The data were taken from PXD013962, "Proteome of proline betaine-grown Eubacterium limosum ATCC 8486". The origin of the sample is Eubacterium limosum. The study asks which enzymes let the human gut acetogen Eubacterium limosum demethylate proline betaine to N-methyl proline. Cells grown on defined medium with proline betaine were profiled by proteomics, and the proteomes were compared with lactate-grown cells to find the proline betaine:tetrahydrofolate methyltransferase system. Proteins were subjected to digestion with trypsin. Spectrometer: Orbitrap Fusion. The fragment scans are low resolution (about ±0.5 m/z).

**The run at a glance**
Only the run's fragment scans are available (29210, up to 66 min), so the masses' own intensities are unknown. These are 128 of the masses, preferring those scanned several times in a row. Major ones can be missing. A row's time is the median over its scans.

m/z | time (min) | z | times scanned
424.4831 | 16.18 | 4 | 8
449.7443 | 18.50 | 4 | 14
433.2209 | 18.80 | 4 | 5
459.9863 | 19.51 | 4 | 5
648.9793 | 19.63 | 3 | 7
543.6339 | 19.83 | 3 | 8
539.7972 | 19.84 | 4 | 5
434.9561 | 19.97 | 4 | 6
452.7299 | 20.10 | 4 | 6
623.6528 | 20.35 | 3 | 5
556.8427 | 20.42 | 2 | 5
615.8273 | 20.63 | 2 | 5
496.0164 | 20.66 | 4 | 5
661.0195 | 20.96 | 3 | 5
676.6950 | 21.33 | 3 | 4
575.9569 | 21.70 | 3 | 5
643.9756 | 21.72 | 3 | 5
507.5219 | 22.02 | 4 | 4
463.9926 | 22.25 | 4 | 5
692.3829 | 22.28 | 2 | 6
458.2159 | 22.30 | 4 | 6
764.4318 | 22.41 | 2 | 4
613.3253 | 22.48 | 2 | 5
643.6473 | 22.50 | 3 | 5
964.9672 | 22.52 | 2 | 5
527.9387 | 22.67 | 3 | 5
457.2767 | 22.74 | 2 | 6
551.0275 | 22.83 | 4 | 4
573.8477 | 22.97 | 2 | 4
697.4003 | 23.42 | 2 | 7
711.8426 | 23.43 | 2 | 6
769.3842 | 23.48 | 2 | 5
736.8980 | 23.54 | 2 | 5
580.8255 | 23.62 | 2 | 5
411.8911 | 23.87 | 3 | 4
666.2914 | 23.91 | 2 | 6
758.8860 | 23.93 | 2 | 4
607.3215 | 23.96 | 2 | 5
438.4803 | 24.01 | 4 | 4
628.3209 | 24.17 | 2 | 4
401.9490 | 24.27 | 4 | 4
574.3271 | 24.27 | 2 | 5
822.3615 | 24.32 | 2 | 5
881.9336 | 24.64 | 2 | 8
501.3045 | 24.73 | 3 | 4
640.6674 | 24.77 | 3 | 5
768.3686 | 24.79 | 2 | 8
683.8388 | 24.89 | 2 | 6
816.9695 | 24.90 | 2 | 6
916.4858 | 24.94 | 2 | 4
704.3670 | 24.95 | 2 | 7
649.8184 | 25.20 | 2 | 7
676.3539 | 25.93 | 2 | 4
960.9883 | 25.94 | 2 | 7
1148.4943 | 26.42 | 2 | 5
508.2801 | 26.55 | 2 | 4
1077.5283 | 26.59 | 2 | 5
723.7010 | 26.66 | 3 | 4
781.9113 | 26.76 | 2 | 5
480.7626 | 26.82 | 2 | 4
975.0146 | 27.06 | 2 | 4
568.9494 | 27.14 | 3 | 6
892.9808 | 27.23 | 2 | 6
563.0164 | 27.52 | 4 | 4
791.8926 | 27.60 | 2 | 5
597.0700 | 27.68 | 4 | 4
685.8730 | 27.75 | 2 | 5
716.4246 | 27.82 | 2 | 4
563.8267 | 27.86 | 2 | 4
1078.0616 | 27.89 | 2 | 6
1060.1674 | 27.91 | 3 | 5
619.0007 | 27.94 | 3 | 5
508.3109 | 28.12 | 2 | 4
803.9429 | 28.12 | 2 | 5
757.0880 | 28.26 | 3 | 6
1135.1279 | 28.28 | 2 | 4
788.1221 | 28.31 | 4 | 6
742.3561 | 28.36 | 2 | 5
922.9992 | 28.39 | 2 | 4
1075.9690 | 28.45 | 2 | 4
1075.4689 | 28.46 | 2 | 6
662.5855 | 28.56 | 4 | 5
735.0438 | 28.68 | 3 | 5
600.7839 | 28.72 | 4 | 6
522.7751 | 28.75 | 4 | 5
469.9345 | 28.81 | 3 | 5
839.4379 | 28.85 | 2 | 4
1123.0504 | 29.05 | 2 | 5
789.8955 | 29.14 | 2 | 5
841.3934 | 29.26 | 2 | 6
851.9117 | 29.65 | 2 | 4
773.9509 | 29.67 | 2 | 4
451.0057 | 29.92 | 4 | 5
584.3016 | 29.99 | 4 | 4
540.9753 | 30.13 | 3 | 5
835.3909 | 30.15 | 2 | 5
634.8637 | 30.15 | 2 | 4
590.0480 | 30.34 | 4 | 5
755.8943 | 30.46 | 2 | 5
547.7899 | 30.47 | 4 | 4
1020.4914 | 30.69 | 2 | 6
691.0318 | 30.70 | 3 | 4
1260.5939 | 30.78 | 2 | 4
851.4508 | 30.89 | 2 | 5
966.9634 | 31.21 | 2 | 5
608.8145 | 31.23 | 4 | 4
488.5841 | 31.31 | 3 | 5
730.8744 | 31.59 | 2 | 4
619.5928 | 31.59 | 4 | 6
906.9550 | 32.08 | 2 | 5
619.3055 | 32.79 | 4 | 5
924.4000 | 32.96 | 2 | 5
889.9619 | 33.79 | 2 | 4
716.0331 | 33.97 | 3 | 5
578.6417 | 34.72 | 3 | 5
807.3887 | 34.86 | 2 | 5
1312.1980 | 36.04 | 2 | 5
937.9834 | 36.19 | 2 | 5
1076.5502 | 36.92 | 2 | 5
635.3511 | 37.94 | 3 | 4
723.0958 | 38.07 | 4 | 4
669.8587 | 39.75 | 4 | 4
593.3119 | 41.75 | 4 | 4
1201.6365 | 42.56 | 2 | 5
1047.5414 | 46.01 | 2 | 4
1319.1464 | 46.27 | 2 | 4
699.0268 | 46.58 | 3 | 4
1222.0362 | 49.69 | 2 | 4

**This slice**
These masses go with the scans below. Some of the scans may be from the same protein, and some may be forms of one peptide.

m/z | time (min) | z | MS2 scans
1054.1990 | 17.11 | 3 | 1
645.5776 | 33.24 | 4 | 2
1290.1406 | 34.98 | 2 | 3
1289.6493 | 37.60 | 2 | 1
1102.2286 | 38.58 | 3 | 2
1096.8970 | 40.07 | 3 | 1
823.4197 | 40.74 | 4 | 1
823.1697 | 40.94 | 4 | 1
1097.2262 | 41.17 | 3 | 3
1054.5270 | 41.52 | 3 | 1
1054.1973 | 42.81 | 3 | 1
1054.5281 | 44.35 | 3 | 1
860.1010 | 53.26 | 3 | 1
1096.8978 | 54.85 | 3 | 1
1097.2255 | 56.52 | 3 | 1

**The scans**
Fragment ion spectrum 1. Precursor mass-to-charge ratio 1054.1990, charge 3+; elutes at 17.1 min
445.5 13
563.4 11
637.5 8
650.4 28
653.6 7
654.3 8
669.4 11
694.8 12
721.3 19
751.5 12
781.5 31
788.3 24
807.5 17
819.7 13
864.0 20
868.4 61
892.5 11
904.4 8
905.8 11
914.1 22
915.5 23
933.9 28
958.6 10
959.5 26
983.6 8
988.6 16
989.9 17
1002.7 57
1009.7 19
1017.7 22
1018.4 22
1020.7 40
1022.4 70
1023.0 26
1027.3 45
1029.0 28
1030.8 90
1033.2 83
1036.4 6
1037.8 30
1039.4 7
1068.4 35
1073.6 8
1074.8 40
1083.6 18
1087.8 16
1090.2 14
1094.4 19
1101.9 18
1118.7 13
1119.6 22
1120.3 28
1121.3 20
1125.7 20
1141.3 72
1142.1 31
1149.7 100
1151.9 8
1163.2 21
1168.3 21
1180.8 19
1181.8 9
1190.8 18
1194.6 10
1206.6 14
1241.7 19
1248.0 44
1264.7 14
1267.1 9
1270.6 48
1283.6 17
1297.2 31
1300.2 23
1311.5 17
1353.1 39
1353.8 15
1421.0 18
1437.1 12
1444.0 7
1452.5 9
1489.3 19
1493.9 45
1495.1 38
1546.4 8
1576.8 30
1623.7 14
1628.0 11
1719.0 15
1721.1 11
Likeliest peptide: IETLPIPVIAAVNGFALGGGC[Carbamidomethyl]ELSMSC[Carbamidomethyl]DIR, probability 90%
Peak identities: y(4) at 563.4; y(5) at 650.4; y(6) at 781.5; y(7) at 868.4; y(17)(2+) at 915.5; b(9)-H2O at 958.6; y(19)(2+) at 1022.4; b(11) at 1118.7; y(22)(2+) at 1149.7; y(24)(2+) at 1248.0; y(10) at 1270.6; b(26)(2+) at 1300.2; y(26)(2+) at 1353.1; b(28)(2+) at 1437.1; b(29)(2+) at 1493.9

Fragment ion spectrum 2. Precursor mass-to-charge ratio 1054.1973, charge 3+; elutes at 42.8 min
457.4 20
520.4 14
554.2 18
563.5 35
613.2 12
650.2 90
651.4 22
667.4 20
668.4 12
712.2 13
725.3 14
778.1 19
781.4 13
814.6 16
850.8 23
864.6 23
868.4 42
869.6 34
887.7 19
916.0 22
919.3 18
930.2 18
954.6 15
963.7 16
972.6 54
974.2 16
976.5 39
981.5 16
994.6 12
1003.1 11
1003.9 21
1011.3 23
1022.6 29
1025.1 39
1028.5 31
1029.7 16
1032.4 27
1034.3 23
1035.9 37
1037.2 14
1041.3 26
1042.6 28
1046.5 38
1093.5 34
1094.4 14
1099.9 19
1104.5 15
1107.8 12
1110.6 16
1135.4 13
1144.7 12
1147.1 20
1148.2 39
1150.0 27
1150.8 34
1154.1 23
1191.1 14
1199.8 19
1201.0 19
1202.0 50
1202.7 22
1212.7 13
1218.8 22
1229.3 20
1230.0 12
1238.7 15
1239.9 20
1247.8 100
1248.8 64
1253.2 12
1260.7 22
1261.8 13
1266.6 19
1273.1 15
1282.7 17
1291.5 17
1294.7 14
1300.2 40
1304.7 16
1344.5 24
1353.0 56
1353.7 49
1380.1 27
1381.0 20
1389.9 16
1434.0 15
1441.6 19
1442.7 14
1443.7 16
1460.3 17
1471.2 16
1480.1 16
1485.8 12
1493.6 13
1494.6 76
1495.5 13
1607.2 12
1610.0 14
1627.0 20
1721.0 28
The same precursor as scan 1, but 26 min later. Shared peaks include that scan's y(4), y(5), y(6), y(7), y(24)(2+) and y(26)(2+).
Likeliest peptide: IETLPIPVIAAVNGFALGGGC[Carbamidomethyl]ELSMSC[Carbamidomethyl]DIR, probability 90%
Peak identities: b(4) at 457.4; b(5) at 554.2; y(4) at 563.5; y(5) at 650.2; y(5)+i at 651.4; b(6) at 667.4; y(6) at 781.4; y(7) at 868.4; y(18)(2+) at 972.6; b(9) at 976.5; y(8) at 981.5; y(21)(2+) at 1093.5; y(9) at 1110.6; b(23)(2+) at 1147.1; y(24)(2+) at 1247.8; y(26)(2+) at 1353.0; y(13) at 1441.6; y(13)+i at 1442.7

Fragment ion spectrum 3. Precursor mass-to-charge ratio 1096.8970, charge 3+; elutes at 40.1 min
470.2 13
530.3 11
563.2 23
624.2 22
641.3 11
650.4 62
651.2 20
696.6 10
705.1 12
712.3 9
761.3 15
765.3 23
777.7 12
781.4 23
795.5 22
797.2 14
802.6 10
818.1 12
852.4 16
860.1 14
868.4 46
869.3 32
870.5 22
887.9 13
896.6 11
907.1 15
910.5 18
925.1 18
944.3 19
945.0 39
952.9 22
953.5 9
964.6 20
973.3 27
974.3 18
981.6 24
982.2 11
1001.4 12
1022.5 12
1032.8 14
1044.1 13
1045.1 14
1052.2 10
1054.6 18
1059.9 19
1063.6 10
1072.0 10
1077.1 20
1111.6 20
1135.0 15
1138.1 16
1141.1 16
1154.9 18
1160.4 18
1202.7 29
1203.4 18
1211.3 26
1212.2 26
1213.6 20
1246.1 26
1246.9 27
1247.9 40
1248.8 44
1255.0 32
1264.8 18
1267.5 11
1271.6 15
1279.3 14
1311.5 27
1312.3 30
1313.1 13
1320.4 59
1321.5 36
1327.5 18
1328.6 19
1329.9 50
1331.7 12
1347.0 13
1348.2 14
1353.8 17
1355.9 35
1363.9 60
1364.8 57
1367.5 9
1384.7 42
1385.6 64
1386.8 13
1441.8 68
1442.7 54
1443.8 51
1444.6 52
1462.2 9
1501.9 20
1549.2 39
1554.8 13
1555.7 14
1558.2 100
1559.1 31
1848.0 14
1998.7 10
Relative to scan 1, the neutral mass is about 128.09 Da heavier. Shared peaks include that scan's y(4), y(5), y(6) and y(24)(2+). Shifted by that mass, divided by the ion's charge: scan 1's b(11) to 1246.9 (b(12) here), b(26)(2+) to 1363.9 (b(27)(2+) here), b(29)(2+) to 1558.2 (b(30)(2+) here).
Likeliest peptide: KIETLPIPVIAAVNGFALGGGC[Carbamidomethyl]ELSMSC[Carbamidomethyl]DIR, probability 90%
Peak identities: y(4) at 563.2; b(12)(2+) at 624.2; y(5) at 650.4; y(5)+i at 651.2; y(6) at 781.4; b(7) at 795.5; y(7) or b(17)(2+) at 868.4; b(19)-H2O(2+) at 944.3; b(19)(2+) at 953.5; y(8) at 981.6; b(23)(2+) at 1154.9; b(24)(2+) at 1211.3; b(12) at 1246.9; y(24)(2+) at 1247.9; b(25)(2+) at 1255.0; b(26)-H2O(2+) at 1311.5; b(26)(2+) at 1320.4; y(11) at 1327.5; y(11)+i at 1328.6; b(27)(2+) at 1363.9; y(12) at 1384.7; y(13) at 1441.8; y(13)+i at 1442.7; y(14) at 1554.8; y(14)+i at 1555.7; b(30)(2+) at 1558.2; b(18) at 1848.0

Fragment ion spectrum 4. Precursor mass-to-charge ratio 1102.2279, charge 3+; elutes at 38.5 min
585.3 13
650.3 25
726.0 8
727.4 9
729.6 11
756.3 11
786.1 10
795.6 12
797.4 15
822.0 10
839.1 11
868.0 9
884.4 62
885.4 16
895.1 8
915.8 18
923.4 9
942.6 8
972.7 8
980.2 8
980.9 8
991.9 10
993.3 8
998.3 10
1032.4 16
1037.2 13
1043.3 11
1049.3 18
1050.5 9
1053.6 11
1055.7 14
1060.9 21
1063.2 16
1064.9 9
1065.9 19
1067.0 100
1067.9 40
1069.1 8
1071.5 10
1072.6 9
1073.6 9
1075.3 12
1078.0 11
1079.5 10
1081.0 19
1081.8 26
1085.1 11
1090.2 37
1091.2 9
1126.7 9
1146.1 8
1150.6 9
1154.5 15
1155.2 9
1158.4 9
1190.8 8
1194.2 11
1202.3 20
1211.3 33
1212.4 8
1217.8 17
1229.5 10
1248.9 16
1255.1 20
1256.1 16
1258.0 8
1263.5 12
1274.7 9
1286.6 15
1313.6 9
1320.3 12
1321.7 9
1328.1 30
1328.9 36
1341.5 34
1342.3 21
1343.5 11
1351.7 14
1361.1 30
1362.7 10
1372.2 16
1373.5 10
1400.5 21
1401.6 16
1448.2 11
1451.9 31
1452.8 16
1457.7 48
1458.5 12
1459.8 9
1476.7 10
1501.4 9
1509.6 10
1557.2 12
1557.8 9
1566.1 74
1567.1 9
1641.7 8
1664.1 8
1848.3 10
Relative to scan 3, this peptide measures about 15.99 Da heavier. Recurring here: that scan's b(7), b(24)(2+) and y(5). Shifted by that mass, divided by the ion's charge: that scan's b(26)(2+) to 1328.1, b(30)(2+) to 1566.1, y(6) to 797.4, y(12) to 1400.5, y(13) to 1457.7.
Likeliest peptide: KIETLPIPVIAAVNGFALGGGC[Carbamidomethyl]ELSM[Oxidation]SC[Carbamidomethyl]DIR, probability 99%
Peak identities: b(5) at 585.3; y(5) at 650.3; y(14)(2+) at 786.1; b(7) at 795.6; y(6) at 797.4; b(17)(2+) at 868.0; y(7) at 884.4; y(7)+i at 885.4; y(16)(2+) at 895.1; y(17)(2+) at 923.4; b(22)(2+) at 1090.2; y(9) at 1126.7; b(24)(2+) at 1211.3; y(10) at 1286.6; b(26)(2+) at 1328.1; y(26)(2+) at 1361.1; y(12) at 1400.5; y(12)+i at 1401.6; b(28)(2+) at 1451.9; y(13) at 1457.7; y(13)+i at 1458.5; b(29)(2+) at 1509.6; b(30)(2+) at 1566.1; y(15) at 1641.7; b(16) at 1664.1

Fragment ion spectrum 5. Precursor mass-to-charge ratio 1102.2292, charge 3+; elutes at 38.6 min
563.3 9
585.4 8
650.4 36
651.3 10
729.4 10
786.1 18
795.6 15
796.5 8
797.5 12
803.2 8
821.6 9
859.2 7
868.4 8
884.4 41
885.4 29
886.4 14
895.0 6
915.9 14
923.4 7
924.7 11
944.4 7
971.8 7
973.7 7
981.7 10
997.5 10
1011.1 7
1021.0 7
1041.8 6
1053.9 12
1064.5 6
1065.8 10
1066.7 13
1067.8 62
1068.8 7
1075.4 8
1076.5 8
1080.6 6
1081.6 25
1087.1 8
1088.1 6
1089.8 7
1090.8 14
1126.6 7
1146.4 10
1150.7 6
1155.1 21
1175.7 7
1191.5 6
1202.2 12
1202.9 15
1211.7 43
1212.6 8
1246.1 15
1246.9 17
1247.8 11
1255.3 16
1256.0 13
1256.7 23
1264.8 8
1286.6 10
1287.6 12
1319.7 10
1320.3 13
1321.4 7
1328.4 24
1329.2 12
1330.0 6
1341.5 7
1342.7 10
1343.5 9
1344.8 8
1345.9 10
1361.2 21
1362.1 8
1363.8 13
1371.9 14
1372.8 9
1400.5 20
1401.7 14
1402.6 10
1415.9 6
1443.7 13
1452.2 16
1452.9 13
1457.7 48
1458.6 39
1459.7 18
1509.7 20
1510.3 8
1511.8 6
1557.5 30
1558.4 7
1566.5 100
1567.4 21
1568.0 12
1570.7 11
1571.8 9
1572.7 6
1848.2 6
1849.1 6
The same precursor as scan 4 and at about the same time. The peaks in common include that scan's y(7), y(9), y(10), y(12), y(13), y(14)(2+), y(16)(2+) and y(17)(2+).
Likeliest peptide: KIETLPIPVIAAVNGFALGGGC[Carbamidomethyl]ELSM[Oxidation]SC[Carbamidomethyl]DIR, probability 99%
Peak identities: y(4) at 563.3; b(5) at 585.4; y(5) at 650.4; y(5)+i at 651.3; y(13)(2+) at 729.4; y(14)(2+) at 786.1; b(7) at 795.6; b(7)+i at 796.5; y(6) at 797.5; y(15)(2+) at 821.6; b(17)-H2O(2+) at 859.2; b(17)(2+) at 868.4; y(7) at 884.4; y(7)+i at 885.4; y(16)(2+) at 895.0; y(17)(2+) at 923.4; b(18)(2+) at 924.7; b(9)-H2O at 973.7; b(20)(2+) at 981.7; y(8) at 997.5; y(19)-H2O(2+) at 1021.0; y(20)(2+) at 1065.8; y(9) at 1126.6; b(23)(2+) at 1155.1; b(11) at 1175.7; b(12) at 1246.9; b(12)+i at 1247.8; y(24)(2+) at 1256.0; y(10) at 1286.6; b(26)(2+) at 1328.4; b(13) at 1345.9; b(27)(2+) at 1371.9; y(12) at 1400.5; y(12)+i at 1401.7; b(28)(2+) at 1452.2; y(13) at 1457.7; y(13)+i at 1458.6; b(29)(2+) at 1509.7; y(14) at 1570.7; y(14)+i at 1571.8; b(18) at 1848.2; b(18)+i at 1849.1

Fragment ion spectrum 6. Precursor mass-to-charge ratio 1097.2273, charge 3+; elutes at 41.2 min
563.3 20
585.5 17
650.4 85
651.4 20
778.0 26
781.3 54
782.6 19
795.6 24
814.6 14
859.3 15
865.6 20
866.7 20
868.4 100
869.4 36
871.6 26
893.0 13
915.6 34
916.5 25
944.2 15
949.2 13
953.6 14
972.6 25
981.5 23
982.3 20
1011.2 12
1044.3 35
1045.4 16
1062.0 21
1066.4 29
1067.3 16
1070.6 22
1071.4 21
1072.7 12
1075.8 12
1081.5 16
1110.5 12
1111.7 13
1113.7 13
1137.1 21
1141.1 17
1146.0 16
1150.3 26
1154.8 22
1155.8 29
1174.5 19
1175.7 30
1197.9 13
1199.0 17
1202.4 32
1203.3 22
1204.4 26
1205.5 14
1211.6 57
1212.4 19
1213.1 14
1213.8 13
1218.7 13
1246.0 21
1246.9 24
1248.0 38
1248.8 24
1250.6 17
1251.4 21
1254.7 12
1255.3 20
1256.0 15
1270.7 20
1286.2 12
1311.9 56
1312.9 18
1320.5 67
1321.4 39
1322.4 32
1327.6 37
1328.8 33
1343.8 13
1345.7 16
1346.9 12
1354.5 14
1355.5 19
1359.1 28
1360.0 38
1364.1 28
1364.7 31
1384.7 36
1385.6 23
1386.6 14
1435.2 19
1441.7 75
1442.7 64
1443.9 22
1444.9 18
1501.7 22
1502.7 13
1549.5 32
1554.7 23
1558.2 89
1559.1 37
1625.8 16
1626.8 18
Relative to scan 3, this peptide measures about 0.99 Da heavier. Shared peaks include scan 3's y(5), y(6), y(8), y(11), y(12), y(13), y(14) and y(24)(2+).
Likeliest peptide: KIETLPIPVIAAVN[Deamidated]GFALGGGC[Carbamidomethyl]ELSMSC[Carbamidomethyl]DIR, probability 85%
Peak identities: y(4) at 563.3; b(5) at 585.5; y(5) at 650.4; y(5)+i at 651.4; y(14)(2+) at 778.0; y(6) at 781.3; b(7) at 795.6; y(7) at 868.4; y(7)+i at 869.4; y(17)(2+) at 915.6; b(19)(2+) at 953.6; y(8) at 981.5; y(9) at 1110.5; y(22)(2+) at 1150.3; b(24)(2+) at 1211.6; y(24)(2+) at 1248.0; b(25)(2+) at 1255.3; y(10) at 1270.7; b(26)-H2O(2+) at 1311.9; b(26)(2+) at 1320.5; y(11) at 1327.6; y(12) at 1384.7; y(12)+i at 1385.6; y(13) at 1441.7; y(13)+i at 1442.7; b(30)-H2O(2+) at 1549.5; y(14) at 1554.7; b(30)(2+) at 1558.2; y(15) at 1625.8; y(15)+i at 1626.8

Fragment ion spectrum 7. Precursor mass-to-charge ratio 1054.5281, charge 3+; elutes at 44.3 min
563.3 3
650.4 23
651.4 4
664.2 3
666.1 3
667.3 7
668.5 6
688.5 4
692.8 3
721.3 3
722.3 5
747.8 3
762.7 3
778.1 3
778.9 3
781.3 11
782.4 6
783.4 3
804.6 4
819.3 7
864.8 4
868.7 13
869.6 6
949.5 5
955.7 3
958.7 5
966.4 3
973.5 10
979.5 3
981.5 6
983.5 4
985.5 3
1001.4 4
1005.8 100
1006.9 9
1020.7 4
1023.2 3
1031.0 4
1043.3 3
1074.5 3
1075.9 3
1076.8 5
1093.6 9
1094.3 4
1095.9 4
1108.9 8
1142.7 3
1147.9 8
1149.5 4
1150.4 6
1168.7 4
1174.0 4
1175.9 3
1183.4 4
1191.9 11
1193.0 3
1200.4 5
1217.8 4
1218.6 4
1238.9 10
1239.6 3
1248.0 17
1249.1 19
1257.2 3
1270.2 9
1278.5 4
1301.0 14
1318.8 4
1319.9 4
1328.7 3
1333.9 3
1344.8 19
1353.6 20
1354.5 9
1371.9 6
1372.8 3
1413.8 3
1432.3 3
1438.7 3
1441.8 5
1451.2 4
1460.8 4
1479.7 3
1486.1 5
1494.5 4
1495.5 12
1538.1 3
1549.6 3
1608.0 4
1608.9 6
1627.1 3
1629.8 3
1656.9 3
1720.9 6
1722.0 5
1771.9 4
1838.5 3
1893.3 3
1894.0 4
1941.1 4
Compared with scan 1, this peptide measures about 0.99 Da heavier. The peaks in common include that scan's y(4), y(5), y(6), y(10) and y(24)(2+).
Likeliest peptide: IETLPIPVIAAVN[Deamidated]GFALGGGC[Carbamidomethyl]ELSMSC[Carbamidomethyl]DIR, probability 75%
Peak identities: y(4) at 563.3; y(5) at 650.4; y(5)+i at 651.4; b(6) at 667.3; y(6) at 781.3; y(6)+i at 782.4; y(8) at 981.5; y(21)(2+) at 1093.6; b(23)(2+) at 1147.9; b(12) at 1217.8; y(24)(2+) at 1248.0; y(10) at 1270.2; y(26)(2+) at 1353.6; b(16) at 1608.0; b(17) at 1720.9; b(17)+i at 1722.0

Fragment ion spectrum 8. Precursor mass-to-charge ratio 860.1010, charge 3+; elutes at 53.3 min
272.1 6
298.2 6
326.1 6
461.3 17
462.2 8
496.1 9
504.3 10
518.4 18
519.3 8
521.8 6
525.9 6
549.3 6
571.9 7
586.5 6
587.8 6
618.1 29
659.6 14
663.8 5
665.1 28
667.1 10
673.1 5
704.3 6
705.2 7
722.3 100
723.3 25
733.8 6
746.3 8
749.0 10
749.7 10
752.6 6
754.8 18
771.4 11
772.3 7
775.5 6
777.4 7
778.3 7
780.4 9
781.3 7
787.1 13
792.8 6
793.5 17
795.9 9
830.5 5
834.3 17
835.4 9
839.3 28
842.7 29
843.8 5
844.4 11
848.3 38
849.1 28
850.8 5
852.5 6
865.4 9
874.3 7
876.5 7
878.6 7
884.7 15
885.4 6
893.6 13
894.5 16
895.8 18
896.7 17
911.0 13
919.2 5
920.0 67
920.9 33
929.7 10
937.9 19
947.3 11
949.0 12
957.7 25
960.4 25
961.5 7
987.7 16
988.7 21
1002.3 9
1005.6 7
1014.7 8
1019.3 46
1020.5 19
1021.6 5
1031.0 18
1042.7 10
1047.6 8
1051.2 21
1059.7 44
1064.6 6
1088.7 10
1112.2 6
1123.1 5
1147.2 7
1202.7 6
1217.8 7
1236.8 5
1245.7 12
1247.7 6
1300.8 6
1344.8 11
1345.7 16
Likeliest peptide: LASENATFGQPEVGLGITAGFGGTQR, probability 99%
Peak identities: b(3) at 272.1; y(4) at 461.3; y(10)(2+) at 504.3; y(5) at 518.4; y(5)+i at 519.3; y(13)(2+) at 618.1; y(6) at 665.1; y(14)(2+) at 667.1; y(7)-H2O at 704.3; y(7)-NH3 at 705.2; y(7) at 722.3; y(7)+i at 723.3; b(15)-H2O(2+) at 749.0; y(16)(2+) at 780.4; y(8) at 793.5; b(8) at 834.3; b(8)+i at 835.4; b(17)(2+) at 842.7; y(17)(2+) at 844.4; b(9)-NH3 at 874.3; b(18)(2+) at 893.6; y(9) at 894.5; b(19)-H2O(2+) at 920.0; b(20)(2+) at 957.7; b(10)-NH3 at 1002.3; b(10) at 1019.3; b(21)(2+) at 1031.0; b(22)(2+) at 1059.7; y(11) at 1064.6; b(25)(2+) at 1202.7; b(12) at 1245.7; b(13) at 1344.8

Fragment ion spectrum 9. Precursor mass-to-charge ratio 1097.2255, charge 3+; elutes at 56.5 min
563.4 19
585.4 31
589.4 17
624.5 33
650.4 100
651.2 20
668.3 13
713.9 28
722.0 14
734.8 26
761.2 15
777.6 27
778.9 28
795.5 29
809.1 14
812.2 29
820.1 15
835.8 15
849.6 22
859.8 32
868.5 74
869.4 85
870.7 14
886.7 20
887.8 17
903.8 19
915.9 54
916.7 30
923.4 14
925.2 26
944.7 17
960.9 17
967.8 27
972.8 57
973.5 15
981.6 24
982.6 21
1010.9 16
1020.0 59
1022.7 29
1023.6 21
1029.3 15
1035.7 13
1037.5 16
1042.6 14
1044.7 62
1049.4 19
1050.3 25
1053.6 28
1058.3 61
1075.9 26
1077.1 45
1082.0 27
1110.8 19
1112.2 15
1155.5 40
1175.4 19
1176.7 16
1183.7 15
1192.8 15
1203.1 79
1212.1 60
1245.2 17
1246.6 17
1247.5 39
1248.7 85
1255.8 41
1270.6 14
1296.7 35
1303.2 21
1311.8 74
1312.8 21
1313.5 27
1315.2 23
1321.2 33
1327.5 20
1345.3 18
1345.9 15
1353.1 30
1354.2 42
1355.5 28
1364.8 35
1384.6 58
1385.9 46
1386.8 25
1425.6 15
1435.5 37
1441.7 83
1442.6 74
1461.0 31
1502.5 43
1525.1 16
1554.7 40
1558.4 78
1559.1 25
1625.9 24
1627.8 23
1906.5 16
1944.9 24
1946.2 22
The same precursor as scan 6, but 15 min later. The peaks in common include scan 6's y(7), y(8), y(10), y(11), y(12), y(13), y(14) and y(17)(2+).
Likeliest peptide: KIETLPIPVIAAVN[Deamidated]GFALGGGC[Carbamidomethyl]ELSMSC[Carbamidomethyl]DIR, probability 90%
Peak identities: y(4) at 563.4; b(5) at 585.4; y(5) at 650.4; y(5)+i at 651.2; b(7) at 795.5; y(7) at 868.5; y(17)(2+) at 915.9; b(18)(2+) at 925.2; b(19)-H2O(2+) at 944.7; y(18)(2+) at 972.8; y(8) at 981.6; b(21)(2+) at 1010.9; y(19)(2+) at 1022.7; y(20)(2+) at 1058.3; b(23)(2+) at 1155.5; b(24)(2+) at 1212.1; y(10) at 1270.6; b(26)-H2O(2+) at 1311.8; b(26)(2+) at 1321.2; y(11) at 1327.5; b(13) at 1345.9; y(26)(2+) at 1353.1; y(12) at 1384.6; y(13) at 1441.7; y(13)+i at 1442.6; b(14) at 1461.0; y(29)(2+) at 1525.1; y(14) at 1554.7; b(30)(2+) at 1558.4; y(18) at 1944.9

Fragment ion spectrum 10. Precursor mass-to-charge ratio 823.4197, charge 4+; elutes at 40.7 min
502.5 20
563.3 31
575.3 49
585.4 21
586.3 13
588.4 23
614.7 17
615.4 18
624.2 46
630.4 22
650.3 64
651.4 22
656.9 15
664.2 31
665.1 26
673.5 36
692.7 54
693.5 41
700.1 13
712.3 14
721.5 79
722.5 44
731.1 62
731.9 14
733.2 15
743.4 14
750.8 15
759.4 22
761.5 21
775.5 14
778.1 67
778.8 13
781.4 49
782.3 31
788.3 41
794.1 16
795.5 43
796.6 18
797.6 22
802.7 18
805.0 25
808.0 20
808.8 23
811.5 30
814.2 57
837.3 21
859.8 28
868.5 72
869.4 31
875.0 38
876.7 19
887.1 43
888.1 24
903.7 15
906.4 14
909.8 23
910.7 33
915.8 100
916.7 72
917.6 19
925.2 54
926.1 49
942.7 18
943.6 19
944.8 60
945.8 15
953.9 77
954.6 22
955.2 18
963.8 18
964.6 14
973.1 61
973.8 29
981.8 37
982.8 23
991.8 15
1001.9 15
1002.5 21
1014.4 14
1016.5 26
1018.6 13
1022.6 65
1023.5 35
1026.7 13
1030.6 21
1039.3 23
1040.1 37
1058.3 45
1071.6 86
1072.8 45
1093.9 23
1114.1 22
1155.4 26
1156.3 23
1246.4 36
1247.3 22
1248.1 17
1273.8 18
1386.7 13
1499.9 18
Likeliest peptide: KIETLPIPVIAAVN[Deamidated]GFALGGGC[Carbamidomethyl]ELSMSC[Carbamidomethyl]DIR as its M+1 isotope, probability 90%
Peak identities: y(4) at 563.3; b(5) at 585.4; b(11)(2+) at 588.4; b(12)(2+) at 624.2; y(5) at 650.3; y(5)+i at 651.4; b(13)(2+) at 673.5; b(14)(2+) at 731.1; b(15)(2+) at 759.4; y(14)(2+) at 778.1; y(6) at 781.4; y(6)+i at 782.3; b(7) at 795.5; b(7)+i at 796.6; y(7) or b(17)(2+) at 868.5; y(16)(2+) at 887.1; y(17)(2+) at 915.8; b(18)(2+) at 925.2; b(19)(2+) at 953.9; y(18)(2+) at 973.1; b(9) at 991.8; y(19)(2+) at 1022.6; y(20)(2+) at 1058.3; y(21)(2+) at 1093.9; b(23)(2+) at 1155.4

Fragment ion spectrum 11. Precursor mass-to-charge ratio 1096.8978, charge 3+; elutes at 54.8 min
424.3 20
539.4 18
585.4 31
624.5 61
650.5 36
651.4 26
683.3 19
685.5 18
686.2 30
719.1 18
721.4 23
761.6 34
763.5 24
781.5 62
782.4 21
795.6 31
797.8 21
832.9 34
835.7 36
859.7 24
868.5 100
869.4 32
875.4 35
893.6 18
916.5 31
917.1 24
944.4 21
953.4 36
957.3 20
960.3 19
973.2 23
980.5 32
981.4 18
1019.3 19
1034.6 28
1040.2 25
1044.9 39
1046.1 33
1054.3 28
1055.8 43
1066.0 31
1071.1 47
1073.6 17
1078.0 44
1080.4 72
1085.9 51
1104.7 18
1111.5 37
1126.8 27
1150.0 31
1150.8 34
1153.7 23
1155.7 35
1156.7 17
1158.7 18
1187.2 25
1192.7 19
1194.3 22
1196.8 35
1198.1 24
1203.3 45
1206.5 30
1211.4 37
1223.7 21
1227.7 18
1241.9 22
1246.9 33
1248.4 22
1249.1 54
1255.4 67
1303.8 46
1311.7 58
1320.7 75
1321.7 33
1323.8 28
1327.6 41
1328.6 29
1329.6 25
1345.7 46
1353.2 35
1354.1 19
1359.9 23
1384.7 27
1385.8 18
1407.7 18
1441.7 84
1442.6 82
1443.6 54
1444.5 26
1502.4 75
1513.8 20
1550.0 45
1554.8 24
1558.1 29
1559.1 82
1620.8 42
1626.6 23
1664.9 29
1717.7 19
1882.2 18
The same precursor as scan 3, but 15 min later. The peaks in common include scan 3's b(24)(2+), b(30)(2+), y(5), y(6), y(11), y(12), y(13) and y(14).
Likeliest peptide: KIETLPIPVIAAVNGFALGGGC[Carbamidomethyl]ELSMSC[Carbamidomethyl]DIR, probability 99%
Peak identities: b(5) at 585.4; y(5) at 650.5; y(6)-H2O at 763.5; y(6) at 781.5; y(6)+i at 782.4; b(7) at 795.6; b(16)(2+) at 832.9; y(7) at 868.5; y(7)+i at 869.4; b(19)-H2O(2+) at 944.4; b(19)(2+) at 953.4; b(10) at 1104.7; y(22)(2+) at 1150.0; b(24)(2+) at 1211.4; b(12) at 1246.9; y(11) at 1327.6; y(11)+i at 1328.6; y(12) at 1384.7; y(12)+i at 1385.8; y(13) at 1441.7; y(13)+i at 1442.6; y(14) at 1554.8; b(30)(2+) at 1558.1

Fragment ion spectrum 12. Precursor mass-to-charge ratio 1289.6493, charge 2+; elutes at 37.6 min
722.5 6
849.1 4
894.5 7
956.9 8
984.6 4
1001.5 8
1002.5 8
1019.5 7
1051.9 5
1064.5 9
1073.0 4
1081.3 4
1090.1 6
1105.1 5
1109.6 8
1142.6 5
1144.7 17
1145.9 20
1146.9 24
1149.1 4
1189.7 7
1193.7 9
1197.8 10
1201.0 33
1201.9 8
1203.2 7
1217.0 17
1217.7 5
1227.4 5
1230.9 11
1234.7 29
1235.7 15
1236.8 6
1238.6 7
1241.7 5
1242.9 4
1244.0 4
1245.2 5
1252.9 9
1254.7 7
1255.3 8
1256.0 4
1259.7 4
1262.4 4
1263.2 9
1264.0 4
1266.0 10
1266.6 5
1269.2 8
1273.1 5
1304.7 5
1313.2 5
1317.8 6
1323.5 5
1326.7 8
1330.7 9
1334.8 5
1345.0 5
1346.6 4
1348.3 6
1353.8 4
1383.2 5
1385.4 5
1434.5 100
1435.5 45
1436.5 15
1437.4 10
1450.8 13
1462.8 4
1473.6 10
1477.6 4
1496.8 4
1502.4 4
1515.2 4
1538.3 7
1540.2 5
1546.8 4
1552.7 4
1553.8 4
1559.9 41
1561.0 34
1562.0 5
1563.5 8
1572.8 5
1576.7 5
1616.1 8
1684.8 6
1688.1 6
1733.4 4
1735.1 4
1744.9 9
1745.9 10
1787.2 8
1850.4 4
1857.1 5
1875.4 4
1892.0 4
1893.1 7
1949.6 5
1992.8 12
Same neutral mass as scan 8, in a different charge state, but 16 min earlier. Shared peaks include that scan's b(10), y(7), y(9) and y(11).
Likeliest peptide: LASENATFGQPEVGLGITAGFGGTQR, probability 90%
Peak identities: y(7) at 722.5; y(9) at 894.5; b(10)-H2O at 1001.5; b(10)-NH3 at 1002.5; b(10) at 1019.5; y(11) at 1064.5; y(24)(2+) at 1197.8; y(13) at 1234.7; y(13)+i at 1235.7; b(13)-H2O at 1326.7; y(15) at 1462.8; b(15)-H2O at 1496.8; y(16) at 1559.9; y(16)+i at 1561.0; b(17) at 1684.8; y(18) at 1744.9; y(18)+i at 1745.9; b(19) at 1857.1; y(19) at 1892.0; y(20) at 1992.8

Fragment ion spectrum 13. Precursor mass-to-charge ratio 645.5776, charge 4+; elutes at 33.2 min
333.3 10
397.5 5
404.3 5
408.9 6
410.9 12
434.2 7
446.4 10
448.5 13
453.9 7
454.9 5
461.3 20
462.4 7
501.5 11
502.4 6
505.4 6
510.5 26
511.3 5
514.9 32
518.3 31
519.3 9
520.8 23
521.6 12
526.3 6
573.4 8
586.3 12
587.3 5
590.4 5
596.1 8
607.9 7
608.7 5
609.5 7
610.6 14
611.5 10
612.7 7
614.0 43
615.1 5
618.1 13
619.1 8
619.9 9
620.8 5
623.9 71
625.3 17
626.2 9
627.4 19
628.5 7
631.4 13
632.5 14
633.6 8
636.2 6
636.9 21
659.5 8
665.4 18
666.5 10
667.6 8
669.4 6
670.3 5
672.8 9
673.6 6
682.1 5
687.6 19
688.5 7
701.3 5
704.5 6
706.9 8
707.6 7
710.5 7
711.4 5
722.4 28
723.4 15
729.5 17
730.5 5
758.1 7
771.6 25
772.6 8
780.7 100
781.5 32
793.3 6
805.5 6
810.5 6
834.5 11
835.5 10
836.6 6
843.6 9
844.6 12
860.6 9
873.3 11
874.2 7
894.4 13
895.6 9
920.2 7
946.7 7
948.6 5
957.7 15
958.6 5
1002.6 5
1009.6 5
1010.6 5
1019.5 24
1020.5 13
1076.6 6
Likeliest peptide: LASENATFGQPEVGLGITAGFGGTQR as its M+1 isotope, probability 99%
Peak identities: y(6)(2+) at 333.3; y(3) at 404.3; y(4) at 461.3; y(4)+i at 462.4; y(5) at 518.3; y(5)+i at 519.3; b(6) at 586.3; b(6)+i at 587.3; y(13)(2+) at 618.1; y(6) at 665.4; y(6)+i at 666.5; b(7)-H2O at 669.4; y(7) at 722.4; y(7)+i at 723.4; y(16)(2+) at 780.7; b(8) at 834.5; y(17)(2+) at 844.6; y(18)(2+) at 873.3; y(9) at 894.4; b(20)(2+) at 957.7; b(10) at 1019.5; b(10)+i at 1020.5

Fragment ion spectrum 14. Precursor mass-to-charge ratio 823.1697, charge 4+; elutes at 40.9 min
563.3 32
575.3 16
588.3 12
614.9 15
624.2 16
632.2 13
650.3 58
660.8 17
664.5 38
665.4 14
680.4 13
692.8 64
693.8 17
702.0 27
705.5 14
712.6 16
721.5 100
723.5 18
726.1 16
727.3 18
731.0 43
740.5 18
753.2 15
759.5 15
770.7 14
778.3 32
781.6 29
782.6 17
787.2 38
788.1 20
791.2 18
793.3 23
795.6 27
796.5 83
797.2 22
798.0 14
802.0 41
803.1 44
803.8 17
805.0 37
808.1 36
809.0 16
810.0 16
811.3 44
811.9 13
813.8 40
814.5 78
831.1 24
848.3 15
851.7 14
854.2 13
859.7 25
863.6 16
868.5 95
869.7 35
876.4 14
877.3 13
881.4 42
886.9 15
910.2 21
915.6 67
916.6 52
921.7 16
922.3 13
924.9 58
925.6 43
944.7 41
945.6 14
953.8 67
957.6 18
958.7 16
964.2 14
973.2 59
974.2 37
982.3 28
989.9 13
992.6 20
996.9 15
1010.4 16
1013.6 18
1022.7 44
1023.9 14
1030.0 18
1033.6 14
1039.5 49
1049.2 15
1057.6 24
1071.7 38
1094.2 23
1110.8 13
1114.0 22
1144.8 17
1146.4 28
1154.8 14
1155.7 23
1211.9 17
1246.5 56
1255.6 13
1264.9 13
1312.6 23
The same neutral mass as scan 9, at another charge, but 16 min earlier. Recurring here: that scan's b(7), b(24)(2+), y(4), y(5), y(17)(2+), y(18)(2+) and y(19)(2+).
Likeliest peptide: KIETLPIPVIAAVN[Deamidated]GFALGGGC[Carbamidomethyl]ELSMSC[Carbamidomethyl]DIR, probability 80%
Peak identities: y(4) at 563.3; y(5) at 650.3; b(14)(2+) at 731.0; b(15)(2+) at 759.5; b(7) at 795.6; y(15)(2+) at 813.8; y(7) or b(17)(2+) at 868.5; y(16)(2+) at 886.9; y(17)(2+) at 915.6; b(19)(2+) at 953.8; y(18)(2+) at 973.2; b(20)(2+) at 982.3; y(19)(2+) at 1022.7; b(24)(2+) at 1211.9

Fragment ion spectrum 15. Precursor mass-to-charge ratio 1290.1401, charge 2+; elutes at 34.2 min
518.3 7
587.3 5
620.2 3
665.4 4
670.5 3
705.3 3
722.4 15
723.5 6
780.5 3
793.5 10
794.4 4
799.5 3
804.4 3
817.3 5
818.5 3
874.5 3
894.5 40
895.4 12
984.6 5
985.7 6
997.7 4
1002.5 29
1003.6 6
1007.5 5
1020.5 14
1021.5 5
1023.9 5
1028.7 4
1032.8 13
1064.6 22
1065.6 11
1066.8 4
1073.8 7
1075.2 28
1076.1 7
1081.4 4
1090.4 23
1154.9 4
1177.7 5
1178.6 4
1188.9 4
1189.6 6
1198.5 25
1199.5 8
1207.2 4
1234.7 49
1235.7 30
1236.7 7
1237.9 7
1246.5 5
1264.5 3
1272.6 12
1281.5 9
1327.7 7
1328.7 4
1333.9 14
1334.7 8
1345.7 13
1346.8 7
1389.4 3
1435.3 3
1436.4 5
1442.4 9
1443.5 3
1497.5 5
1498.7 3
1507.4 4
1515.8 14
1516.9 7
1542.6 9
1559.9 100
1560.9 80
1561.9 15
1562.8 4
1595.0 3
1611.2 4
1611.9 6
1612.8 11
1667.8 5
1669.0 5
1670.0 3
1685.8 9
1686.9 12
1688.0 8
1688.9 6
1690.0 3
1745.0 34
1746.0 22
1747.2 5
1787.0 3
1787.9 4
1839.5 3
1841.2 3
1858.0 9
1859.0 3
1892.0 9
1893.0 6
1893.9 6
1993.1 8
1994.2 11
Compared with scan 12, this peptide measures about 0.98 Da heavier. The peaks in common include that scan's y(7), y(9), y(11), y(13), y(16), y(18), y(19) and y(20).
Likeliest peptide: LASEN[Deamidated]ATFGQPEVGLGITAGFGGTQR, probability 95%
Peak identities: y(5) at 518.3; b(6) at 587.3; y(6) at 665.4; b(7)-H2O at 670.5; y(7)-NH3 at 705.3; y(7) at 722.4; y(7)+i at 723.5; y(16)(2+) at 780.5; y(8) at 793.5; y(8)+i at 794.4; b(9)-H2O at 874.5; y(9) at 894.5; y(9)+i at 895.4; b(10)-H2O at 1002.5; y(10) at 1007.5; b(10) at 1020.5; b(10)+i at 1021.5; y(21)(2+) at 1032.8; y(11) at 1064.6; y(11)+i at 1065.6; y(22)(2+) at 1090.4; y(12) at 1177.7; y(12)+i at 1178.6; y(24)(2+) at 1198.5; y(13) at 1234.7; y(13)+i at 1235.7; b(12) at 1246.5; precursor-H2O(2+) at 1281.5; b(13)-H2O at 1327.7; y(14) at 1333.9; y(14)+i at 1334.7; b(13) at 1345.7; b(13)+i at 1346.8; b(15) at 1515.8; b(15)+i at 1516.9; y(16) at 1559.9; y(16)+i at 1560.9; b(17)-H2O at 1667.8; b(17) at 1685.8; y(17) at 1688.0; y(17)+i at 1688.9; y(18) at 1745.0; y(18)+i at 1746.0; b(18) at 1787.0; b(18)+i at 1787.9; b(19) at 1858.0; b(19)+i at 1859.0; y(19) at 1892.0; y(19)+i at 1893.0; y(20) at 1993.1; y(20)+i at 1994.2

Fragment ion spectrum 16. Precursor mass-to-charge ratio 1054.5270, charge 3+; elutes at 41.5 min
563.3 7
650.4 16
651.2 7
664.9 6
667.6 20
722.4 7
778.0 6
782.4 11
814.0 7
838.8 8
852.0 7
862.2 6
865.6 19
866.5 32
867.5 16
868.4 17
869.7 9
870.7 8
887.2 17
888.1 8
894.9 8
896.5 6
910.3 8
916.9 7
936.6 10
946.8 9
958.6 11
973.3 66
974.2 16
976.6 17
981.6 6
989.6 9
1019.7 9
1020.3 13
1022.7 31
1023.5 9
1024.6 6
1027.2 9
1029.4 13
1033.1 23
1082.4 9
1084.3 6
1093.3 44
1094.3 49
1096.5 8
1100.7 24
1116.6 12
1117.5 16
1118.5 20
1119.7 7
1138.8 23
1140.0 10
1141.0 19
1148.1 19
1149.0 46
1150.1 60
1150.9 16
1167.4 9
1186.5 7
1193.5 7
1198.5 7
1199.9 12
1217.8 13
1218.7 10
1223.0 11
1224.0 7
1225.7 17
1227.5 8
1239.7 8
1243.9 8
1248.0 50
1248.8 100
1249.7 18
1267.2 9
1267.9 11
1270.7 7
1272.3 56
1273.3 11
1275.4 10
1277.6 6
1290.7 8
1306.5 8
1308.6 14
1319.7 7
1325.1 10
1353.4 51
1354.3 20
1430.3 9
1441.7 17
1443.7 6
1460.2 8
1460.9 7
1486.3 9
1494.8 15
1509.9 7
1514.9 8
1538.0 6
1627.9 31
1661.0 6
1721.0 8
Relative to scan 1, the neutral mass is about 0.98 Da heavier. The peaks in common include scan 1's y(4), y(5), y(7), y(10), y(19)(2+), y(22)(2+) and y(26)(2+).
Likeliest peptide: IETLPIPVIAAVN[Deamidated]GFALGGGC[Carbamidomethyl]ELSMSC[Carbamidomethyl]DIR, probability 85%
Peak identities: y(4) at 563.3; y(5) at 650.4; y(5)+i at 651.2; b(6) at 667.6; y(14)(2+) at 778.0; y(7) at 868.4; y(16)(2+) at 887.2; b(20)(2+) at 946.8; b(9)-H2O at 958.6; y(18)(2+) at 973.3; b(9) at 976.6; y(8) at 981.6; y(19)(2+) at 1022.7; b(22)-H2O(2+) at 1082.4; y(21)(2+) at 1093.3; b(11)-H2O at 1100.7; b(23)-H2O(2+) at 1138.8; b(23)(2+) at 1148.1; y(22)(2+) at 1150.1; y(23)(2+) or b(12)-H2O at 1199.9; b(12) at 1217.8; b(12)+i at 1218.7; b(25)-H2O(2+) or y(24)(2+) at 1248.0; y(10) at 1270.7; y(26)(2+) at 1353.4; y(13) at 1441.7; y(28)(2+) at 1460.2; b(17) at 1721.0

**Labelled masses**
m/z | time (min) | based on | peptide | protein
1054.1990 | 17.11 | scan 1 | IETLPIPVIAAVNGFALGGGC[Carbamidomethyl]ELSMSC[Carbamidomethyl]DIR | short-chain-enoyl-CoA hydratase (A0AAC9QRI4)
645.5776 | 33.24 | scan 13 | LASENATFGQPEVGLGITAGFGGTQR as its M+1 isotope | short-chain-enoyl-CoA hydratase (A0AAC9QRI4)
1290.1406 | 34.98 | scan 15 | LASEN[Deamidated]ATFGQPEVGLGITAGFGGTQR | short-chain-enoyl-CoA hydratase (A0AAC9QRI4)
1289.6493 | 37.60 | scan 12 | LASENATFGQPEVGLGITAGFGGTQR | short-chain-enoyl-CoA hydratase (A0AAC9QRI4)
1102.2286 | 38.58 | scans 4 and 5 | KIETLPIPVIAAVNGFALGGGC[Carbamidomethyl]ELSM[Oxidation]SC[Carbamidomethyl]DIR | short-chain-enoyl-CoA hydratase (A0AAC9QRI4)
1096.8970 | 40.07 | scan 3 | KIETLPIPVIAAVNGFALGGGC[Carbamidomethyl]ELSMSC[Carbamidomethyl]DIR | short-chain-enoyl-CoA hydratase (A0AAC9QRI4)
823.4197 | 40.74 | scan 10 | KIETLPIPVIAAVN[Deamidated]GFALGGGC[Carbamidomethyl]ELSMSC[Carbamidomethyl]DIR as its M+1 isotope | short-chain-enoyl-CoA hydratase (A0AAC9QRI4)
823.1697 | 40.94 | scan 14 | KIETLPIPVIAAVN[Deamidated]GFALGGGC[Carbamidomethyl]ELSMSC[Carbamidomethyl]DIR (uncertain) | short-chain-enoyl-CoA hydratase (A0AAC9QRI4), if the peptide is right
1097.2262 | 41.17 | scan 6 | KIETLPIPVIAAVN[Deamidated]GFALGGGC[Carbamidomethyl]ELSMSC[Carbamidomethyl]DIR | short-chain-enoyl-CoA hydratase (A0AAC9QRI4)
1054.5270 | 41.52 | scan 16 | IETLPIPVIAAVN[Deamidated]GFALGGGC[Carbamidomethyl]ELSMSC[Carbamidomethyl]DIR | short-chain-enoyl-CoA hydratase (A0AAC9QRI4)
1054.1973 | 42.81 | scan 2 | IETLPIPVIAAVNGFALGGGC[Carbamidomethyl]ELSMSC[Carbamidomethyl]DIR | short-chain-enoyl-CoA hydratase (A0AAC9QRI4)
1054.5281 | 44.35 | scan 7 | IETLPIPVIAAVN[Deamidated]GFALGGGC[Carbamidomethyl]ELSMSC[Carbamidomethyl]DIR (uncertain) | short-chain-enoyl-CoA hydratase (A0AAC9QRI4), if the peptide is right
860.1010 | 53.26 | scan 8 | LASENATFGQPEVGLGITAGFGGTQR | short-chain-enoyl-CoA hydratase (A0AAC9QRI4)
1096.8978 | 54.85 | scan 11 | KIETLPIPVIAAVNGFALGGGC[Carbamidomethyl]ELSMSC[Carbamidomethyl]DIR | short-chain-enoyl-CoA hydratase (A0AAC9QRI4)
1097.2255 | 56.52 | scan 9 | KIETLPIPVIAAVN[Deamidated]GFALGGGC[Carbamidomethyl]ELSMSC[Carbamidomethyl]DIR | short-chain-enoyl-CoA hydratase (A0AAC9QRI4)

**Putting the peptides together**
- Scans 1, 2, 3, 4, 5, 6, 8, 9, 10, 11, 12, 13, 15 and 16: 3 peptides of short-chain-enoyl-CoA hydratase (B2M23_01190, A0AAC9QRI4). These scans cover residues 89-145 of its 258 residues. Scans 7 and 14 may belong here too.